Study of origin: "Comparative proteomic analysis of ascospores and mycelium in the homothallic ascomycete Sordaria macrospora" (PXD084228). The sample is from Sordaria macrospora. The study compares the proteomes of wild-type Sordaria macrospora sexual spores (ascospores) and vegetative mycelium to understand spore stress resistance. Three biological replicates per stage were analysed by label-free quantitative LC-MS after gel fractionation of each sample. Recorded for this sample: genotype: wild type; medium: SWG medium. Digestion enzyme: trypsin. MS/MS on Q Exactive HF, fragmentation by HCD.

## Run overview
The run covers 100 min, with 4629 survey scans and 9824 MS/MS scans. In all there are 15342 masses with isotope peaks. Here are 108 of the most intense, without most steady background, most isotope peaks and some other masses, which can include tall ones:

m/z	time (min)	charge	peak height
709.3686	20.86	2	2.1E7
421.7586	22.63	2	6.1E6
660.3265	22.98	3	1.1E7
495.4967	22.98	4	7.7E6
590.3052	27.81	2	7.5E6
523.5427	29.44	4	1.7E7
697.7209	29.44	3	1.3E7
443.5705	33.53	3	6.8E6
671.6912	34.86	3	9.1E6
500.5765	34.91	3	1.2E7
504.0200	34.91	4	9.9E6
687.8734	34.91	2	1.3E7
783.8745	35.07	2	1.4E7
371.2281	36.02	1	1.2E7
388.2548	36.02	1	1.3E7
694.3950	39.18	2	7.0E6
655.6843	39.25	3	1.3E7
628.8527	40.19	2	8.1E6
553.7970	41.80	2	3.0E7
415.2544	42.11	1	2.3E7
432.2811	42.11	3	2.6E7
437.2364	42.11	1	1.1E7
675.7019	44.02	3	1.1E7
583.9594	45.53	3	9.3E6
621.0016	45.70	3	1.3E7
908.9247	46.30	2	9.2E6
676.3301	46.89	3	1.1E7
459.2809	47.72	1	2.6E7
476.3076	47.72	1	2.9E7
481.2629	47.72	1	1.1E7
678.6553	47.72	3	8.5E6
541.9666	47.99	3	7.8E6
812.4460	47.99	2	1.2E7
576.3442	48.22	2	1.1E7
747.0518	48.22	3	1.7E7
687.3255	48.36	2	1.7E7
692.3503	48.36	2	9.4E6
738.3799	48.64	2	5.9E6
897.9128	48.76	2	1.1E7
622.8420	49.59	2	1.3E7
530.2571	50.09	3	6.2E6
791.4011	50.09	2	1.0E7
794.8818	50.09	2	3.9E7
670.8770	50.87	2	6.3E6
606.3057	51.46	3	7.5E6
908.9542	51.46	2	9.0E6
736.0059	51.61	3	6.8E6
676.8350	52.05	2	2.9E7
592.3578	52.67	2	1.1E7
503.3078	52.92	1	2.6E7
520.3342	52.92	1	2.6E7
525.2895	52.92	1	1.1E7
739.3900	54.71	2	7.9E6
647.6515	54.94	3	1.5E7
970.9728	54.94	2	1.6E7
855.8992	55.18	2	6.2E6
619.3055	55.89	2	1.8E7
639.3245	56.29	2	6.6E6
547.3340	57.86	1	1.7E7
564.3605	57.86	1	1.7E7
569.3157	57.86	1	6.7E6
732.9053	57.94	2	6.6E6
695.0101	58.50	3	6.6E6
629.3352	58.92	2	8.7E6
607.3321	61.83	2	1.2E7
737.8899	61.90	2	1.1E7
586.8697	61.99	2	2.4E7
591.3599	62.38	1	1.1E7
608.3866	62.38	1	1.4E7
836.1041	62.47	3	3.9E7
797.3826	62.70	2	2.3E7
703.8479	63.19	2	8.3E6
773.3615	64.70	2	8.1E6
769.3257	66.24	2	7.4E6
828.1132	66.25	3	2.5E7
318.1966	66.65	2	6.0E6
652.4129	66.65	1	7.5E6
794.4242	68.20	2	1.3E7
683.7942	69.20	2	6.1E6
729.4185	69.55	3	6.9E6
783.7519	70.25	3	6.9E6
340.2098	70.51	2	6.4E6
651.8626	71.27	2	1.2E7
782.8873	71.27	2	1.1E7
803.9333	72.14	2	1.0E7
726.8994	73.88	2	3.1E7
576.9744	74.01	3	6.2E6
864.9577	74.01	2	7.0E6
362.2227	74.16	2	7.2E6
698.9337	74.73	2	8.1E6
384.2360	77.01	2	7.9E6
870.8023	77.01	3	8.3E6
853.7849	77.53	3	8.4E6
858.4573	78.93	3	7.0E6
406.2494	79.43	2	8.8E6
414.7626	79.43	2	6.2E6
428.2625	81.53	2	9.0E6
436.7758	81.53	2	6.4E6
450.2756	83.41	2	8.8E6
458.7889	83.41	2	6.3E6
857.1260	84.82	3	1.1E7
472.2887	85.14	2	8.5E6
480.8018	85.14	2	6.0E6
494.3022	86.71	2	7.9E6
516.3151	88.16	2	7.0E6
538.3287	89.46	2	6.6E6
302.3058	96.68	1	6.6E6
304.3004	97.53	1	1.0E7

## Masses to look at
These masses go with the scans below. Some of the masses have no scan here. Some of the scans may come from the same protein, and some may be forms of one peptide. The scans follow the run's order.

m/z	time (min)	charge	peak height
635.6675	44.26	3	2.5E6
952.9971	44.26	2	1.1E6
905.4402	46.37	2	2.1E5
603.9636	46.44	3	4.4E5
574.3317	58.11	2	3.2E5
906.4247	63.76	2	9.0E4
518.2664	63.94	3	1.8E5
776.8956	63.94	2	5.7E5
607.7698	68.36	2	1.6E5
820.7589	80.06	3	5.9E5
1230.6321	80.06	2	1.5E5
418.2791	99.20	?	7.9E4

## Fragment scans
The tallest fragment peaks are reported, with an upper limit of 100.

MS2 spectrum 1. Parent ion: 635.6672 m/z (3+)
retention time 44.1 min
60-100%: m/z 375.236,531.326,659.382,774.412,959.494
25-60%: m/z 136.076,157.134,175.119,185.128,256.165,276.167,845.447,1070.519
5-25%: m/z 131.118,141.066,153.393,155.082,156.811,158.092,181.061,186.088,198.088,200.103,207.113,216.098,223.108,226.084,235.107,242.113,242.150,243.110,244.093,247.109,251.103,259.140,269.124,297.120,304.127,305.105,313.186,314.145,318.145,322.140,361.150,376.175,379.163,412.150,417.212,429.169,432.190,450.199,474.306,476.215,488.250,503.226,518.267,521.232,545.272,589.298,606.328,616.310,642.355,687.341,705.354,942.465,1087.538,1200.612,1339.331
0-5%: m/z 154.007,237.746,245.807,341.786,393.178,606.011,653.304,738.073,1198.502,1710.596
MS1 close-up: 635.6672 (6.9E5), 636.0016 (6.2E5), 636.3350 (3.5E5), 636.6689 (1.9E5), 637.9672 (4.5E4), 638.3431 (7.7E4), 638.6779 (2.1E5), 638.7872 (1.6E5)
Possible peptides:
#1 AGASYALALQNADQGVVTR	99%
From: glutamate--tRNA ligase (SMACR_05130, A0A8S8ZMM9)
Assigned peaks: 136.076 Imm-Y | 157.134 internal AL-CO | 158.092 y1-NH3 | 175.119 y1 | 185.128 internal AL | 186.088 internal NA | 198.088 internal GAS-H2O | 200.103 b3 | 207.113 internal YA-CO | 216.098 internal GAS | 223.108 internal SY-CO | 235.107 internal YA | 242.150 internal LQ | 243.110 internal QN | 244.093 internal DQ | 251.103 internal SY | 256.165 internal ALA | 259.140 y2-NH3 | 269.124 b4-H2O | 276.167 y2 | 304.127 internal ASY-H2O | 313.186 internal ALQ | 314.145 internal QNA | 322.140 internal ASY | 375.236 y3 | 379.163 internal GASY | 393.178 internal ASYA | 432.190 b5-H2O | 450.199 b5 | 474.306 y4 | 503.226 b6-H2O | 521.232 b6 | 531.326 y5 | 616.310 b7-H2O | 642.355 y6-NH3 | 659.382 y6 | 687.341 b8-H2O | 705.354 b8 | 774.412 y7 | 845.447 y8 | 942.465 y9-NH3 | 959.494 y9 | 1070.519 y10-NH3 | 1087.538 y10

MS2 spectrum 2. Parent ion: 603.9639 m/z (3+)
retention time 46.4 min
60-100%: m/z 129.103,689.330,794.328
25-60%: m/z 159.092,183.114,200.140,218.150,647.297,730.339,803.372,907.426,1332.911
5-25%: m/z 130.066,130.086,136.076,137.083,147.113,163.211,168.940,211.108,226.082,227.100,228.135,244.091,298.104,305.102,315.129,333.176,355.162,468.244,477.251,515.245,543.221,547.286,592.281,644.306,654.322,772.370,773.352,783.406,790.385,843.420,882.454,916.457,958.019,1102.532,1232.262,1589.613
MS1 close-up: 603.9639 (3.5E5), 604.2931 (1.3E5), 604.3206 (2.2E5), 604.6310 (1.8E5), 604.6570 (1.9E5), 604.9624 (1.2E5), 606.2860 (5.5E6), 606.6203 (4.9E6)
Possible peptides:
#1 QVTFANELIM(ox)DQADAK	99%
From: glutamate--tRNA ligase (SMACR_05130, A0A8S8ZMM9)
Assigned peaks: 129.103 y1-H2O | 130.086 y1-NH3 | 147.113 y1 | 200.140 a2 | 211.108 b2-NH3 | 218.150 y2 | 228.135 b2 | 315.129 internal ANE | 333.176 y3 | 515.245 y5-NH3 | 547.286 b5 | 644.306 b6-NH3 | 647.297 y6 | 730.339 y7-CH4SO | 772.370 b7-H2O | 773.352 b7-NH3 | 790.385 b7 | 794.328 y7 | 843.420 y8-CH4SO | 907.426 y8

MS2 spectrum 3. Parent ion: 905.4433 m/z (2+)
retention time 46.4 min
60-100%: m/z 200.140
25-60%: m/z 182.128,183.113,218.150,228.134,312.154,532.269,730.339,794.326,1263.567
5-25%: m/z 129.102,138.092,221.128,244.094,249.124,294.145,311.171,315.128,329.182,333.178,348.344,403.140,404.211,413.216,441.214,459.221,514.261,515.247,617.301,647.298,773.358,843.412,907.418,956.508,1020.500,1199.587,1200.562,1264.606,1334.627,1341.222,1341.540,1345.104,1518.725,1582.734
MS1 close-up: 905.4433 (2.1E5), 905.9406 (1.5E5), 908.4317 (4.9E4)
Same neutral mass as scan 2, in a different charge state and at about the same time. The peaks in common include that scan's b2, y2, y3, y6, y7 and y8.
Possible peptides:
#1 QVTFANELIM(ox)DQADAK	99%
From: glutamate--tRNA ligase (SMACR_05130, A0A8S8ZMM9)
Assigned peaks: 129.102 y1-H2O | 200.140 a2 | 218.150 y2 | 221.128 internal TF-CO | 228.134 b2 | 244.094 internal NE | 249.124 internal TF | 311.171 b3-H2O | 312.154 b3-NH3 | 315.128 internal ANE | 329.182 b3 | 333.178 y3 | 404.211 y4 | 459.221 b4-NH3 | 514.261 y5-H2O | 515.247 y5-NH3 | 532.269 y5 | 647.298 y6 | 730.339 y7-CH4SO | 773.358 b7-NH3 | 794.326 y7 | 907.418 y8 | 956.508 y9-CH4SO | 1020.500 y9 | 1199.587 y11-CH4SO | 1263.567 y11 | 1334.627 y12 | 1582.734 y14

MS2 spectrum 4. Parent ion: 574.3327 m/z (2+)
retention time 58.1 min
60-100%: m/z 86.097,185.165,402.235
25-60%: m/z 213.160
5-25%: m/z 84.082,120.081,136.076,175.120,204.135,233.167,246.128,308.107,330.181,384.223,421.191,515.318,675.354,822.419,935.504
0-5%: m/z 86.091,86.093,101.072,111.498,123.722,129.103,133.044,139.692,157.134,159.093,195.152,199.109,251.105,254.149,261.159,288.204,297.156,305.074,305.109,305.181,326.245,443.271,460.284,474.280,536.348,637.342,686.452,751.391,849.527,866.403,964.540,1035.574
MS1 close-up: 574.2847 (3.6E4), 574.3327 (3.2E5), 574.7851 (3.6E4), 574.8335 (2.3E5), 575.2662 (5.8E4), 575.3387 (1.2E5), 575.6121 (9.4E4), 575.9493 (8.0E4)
Possible peptides:
#1 LVLFC(cam)IPTGK	99%
From: glutamate--tRNA ligase (SMACR_05130, A0A8S8ZMM9)
Assigned peaks: 84.082 Imm-K-NH3 | 86.097 Imm-L/I | 120.081 Imm-F | 129.103 y1-H2O | 133.044 Imm-C(cam) | 185.165 a2 | 195.152 b2-H2O | 199.109 internal PT | 204.135 y2 | 213.160 b2 | 233.167 internal LF-CO | 261.159 internal LF | 305.181 y3 | 308.107 internal FC(cam) | 326.245 b3 | 384.223 y4-H2O | 402.235 y4 | 421.191 internal LFC(cam) | 515.318 y5 | 675.354 y6 | 822.419 y7 | 935.504 y8

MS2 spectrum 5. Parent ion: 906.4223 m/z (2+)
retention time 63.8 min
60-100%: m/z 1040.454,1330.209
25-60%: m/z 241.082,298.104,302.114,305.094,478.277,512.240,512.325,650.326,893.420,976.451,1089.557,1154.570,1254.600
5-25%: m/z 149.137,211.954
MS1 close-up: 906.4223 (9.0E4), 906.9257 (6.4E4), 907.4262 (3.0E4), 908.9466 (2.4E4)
Possible peptides:
#1 EGEEITIM(ox)GWGN(deam)GFVR	90%
From: glutamate--tRNA ligase (SMACR_05130, A0A8S8ZMM9)
Assigned peaks: 298.104 b3-H2O | 478.277 y4 | 650.326 y6 | 893.420 y8 | 1040.454 y9 | 1254.600 y11

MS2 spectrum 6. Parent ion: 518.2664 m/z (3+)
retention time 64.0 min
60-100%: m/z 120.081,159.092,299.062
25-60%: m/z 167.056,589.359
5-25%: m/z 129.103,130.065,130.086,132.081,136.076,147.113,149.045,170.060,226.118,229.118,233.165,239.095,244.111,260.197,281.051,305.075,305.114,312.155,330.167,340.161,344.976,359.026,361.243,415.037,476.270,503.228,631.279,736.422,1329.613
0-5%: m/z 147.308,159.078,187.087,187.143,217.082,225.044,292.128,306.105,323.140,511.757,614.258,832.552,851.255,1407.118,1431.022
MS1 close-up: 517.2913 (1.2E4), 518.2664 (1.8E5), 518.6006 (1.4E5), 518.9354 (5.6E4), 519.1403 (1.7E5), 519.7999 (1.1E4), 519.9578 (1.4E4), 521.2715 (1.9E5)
Possible peptides:
#1 NPQYQWFIDTLK	99%
From: glutamate--tRNA ligase (SMACR_05130, A0A8S8ZMM9)
Assigned peaks: 120.081 Imm-F | 129.103 y1-H2O | 130.086 y1-NH3 | 136.076 Imm-Y | 147.113 y1 | 159.092 Imm-W | 217.082 internal DT | 226.118 internal PQ | 229.118 internal ID | 260.197 y2 | 292.128 internal QY | 312.155 internal IDT-H2O | 323.140 b3-NH3 | 330.167 internal IDT | 340.161 b3 | 361.243 y3 | 476.270 y4 | 503.228 b4 | 589.359 y5 | 614.258 b5-NH3 | 631.279 b5 | 736.422 y6

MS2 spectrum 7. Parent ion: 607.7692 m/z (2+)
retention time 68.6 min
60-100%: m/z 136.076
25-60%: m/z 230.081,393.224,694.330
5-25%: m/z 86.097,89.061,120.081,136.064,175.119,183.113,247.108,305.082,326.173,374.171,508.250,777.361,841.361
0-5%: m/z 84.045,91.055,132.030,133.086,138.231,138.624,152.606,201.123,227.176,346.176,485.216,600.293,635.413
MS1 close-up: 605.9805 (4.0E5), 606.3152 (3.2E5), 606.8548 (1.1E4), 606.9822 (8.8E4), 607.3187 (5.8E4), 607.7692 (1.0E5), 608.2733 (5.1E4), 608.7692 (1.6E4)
Possible peptides:
#1 (pyro)-QVYM(ox)WDFAR	99%
From: glutamate--tRNA ligase (SMACR_05130, A0A8S8ZMM9)
Assigned peaks: 84.045 a1 | 120.081 Imm-F | 136.076 Imm-Y | 175.119 y1 | 183.113 a2 | 346.176 a3 | 374.171 b3 | 393.224 y3 | 508.250 y4 | 694.330 y5 | 777.361 y6-CH4SO | 841.361 y6

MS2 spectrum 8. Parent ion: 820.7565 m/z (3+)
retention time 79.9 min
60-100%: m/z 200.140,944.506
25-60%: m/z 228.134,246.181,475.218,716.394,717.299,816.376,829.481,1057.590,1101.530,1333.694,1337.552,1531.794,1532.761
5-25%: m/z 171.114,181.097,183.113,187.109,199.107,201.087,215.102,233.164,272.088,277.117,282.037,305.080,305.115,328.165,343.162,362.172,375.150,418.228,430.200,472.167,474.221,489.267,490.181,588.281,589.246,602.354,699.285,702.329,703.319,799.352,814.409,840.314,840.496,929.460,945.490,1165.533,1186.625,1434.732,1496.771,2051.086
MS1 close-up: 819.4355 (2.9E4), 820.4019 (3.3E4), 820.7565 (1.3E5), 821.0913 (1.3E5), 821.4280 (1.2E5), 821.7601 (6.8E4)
Possible peptides:
#1 NIDSSAEVIPTFEIDLNLAGDVK	99%
From: glutamate--tRNA ligase (SMACR_05130, A0A8S8ZMM9)
Assigned peaks: 171.114 internal PT-CO | 181.097 internal PT-H2O | 187.109 internal DV-CO | 199.107 internal PT | 200.140 a2 | 201.087 internal AE | 215.102 internal DV | 228.134 b2 | 246.181 y2 | 277.117 internal FE | 343.162 b3 | 375.150 internal SSAE | 418.228 y4 | 430.200 b4 | 475.218 internal PTFE | 489.267 y5 | 602.354 y6 | 699.285 b7-H2O | 716.394 y7 | 717.299 b7 | 799.352 b8-NH3 | 816.376 b8 | 829.481 y8 | 929.460 b9 | 944.506 y9 | 1057.590 y10 | 1186.625 y11 | 1333.694 y12 | 1434.732 y13 | 1531.794 y14

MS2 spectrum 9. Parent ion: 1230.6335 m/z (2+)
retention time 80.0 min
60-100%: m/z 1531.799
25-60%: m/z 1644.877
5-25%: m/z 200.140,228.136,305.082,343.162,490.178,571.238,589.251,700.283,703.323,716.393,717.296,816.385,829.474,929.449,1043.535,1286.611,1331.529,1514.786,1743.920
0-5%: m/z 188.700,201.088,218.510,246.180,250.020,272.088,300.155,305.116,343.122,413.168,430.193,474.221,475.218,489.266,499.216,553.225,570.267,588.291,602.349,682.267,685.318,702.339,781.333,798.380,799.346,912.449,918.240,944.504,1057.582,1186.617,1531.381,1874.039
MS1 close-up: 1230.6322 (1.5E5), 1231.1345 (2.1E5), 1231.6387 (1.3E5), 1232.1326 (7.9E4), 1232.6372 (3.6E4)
The same neutral mass as scan 8, at another charge and at about the same time. Recurring here: that scan's y5, y6, y7, y8, y9, y10, y11 and y14.
Possible peptides:
#1 NIDSSAEVIPTFEIDLNLAGDVK	99%
From: glutamate--tRNA ligase (SMACR_05130, A0A8S8ZMM9)
Assigned peaks: 200.140 a2 | 201.088 internal AE | 228.136 b2 | 246.180 y2 | 300.155 internal AEV | 343.162 b3 | 413.168 b4-NH3 | 430.193 b4 | 475.218 internal PTFE | 489.266 y5 | 499.216 b5-H2O | 571.238 b6-NH3 | 602.349 y6 | 700.283 b7-NH3 | 716.393 y7 | 717.296 b7 | 799.346 b8-NH3 | 816.385 b8 | 829.474 y8 | 929.449 b9 | 944.504 y9 | 1057.582 y10 | 1186.617 y11 | 1514.786 y14-NH3 | 1531.799 y14 | 1644.877 y15 | 1743.920 y16

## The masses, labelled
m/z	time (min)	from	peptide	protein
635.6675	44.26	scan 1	AGASYALALQNADQGVVTR	glutamate--tRNA ligase (A0A8S8ZMM9)
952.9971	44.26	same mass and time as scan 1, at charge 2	AGASYALALQNADQGVVTR	glutamate--tRNA ligase (A0A8S8ZMM9)
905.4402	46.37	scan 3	QVTFANELIM(ox)DQADAK	glutamate--tRNA ligase (A0A8S8ZMM9)
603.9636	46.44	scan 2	QVTFANELIM(ox)DQADAK	glutamate--tRNA ligase (A0A8S8ZMM9)
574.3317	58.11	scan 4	LVLFC(cam)IPTGK	glutamate--tRNA ligase (A0A8S8ZMM9)
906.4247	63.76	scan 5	EGEEITIM(ox)GWGN(deam)GFVR	glutamate--tRNA ligase (A0A8S8ZMM9)
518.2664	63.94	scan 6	NPQYQWFIDTLK	glutamate--tRNA ligase (A0A8S8ZMM9)
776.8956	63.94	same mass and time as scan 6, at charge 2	NPQYQWFIDTLK	glutamate--tRNA ligase (A0A8S8ZMM9)
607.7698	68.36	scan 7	(pyro)-QVYM(ox)WDFAR	glutamate--tRNA ligase (A0A8S8ZMM9)
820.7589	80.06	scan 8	NIDSSAEVIPTFEIDLNLAGDVK	glutamate--tRNA ligase (A0A8S8ZMM9)
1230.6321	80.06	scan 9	NIDSSAEVIPTFEIDLNLAGDVK	glutamate--tRNA ligase (A0A8S8ZMM9)
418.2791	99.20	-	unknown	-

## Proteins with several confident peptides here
- Scans 1, 2, 3, 4, 5, 6, 7, 8 and 9: 7 peptides of glutamate--tRNA ligase (SMACR_05130, A0A8S8ZMM9). These scans cover residues 106-124, 329-340, 343-351, 458-473, 477-515 and 608-617 of its 621 residues.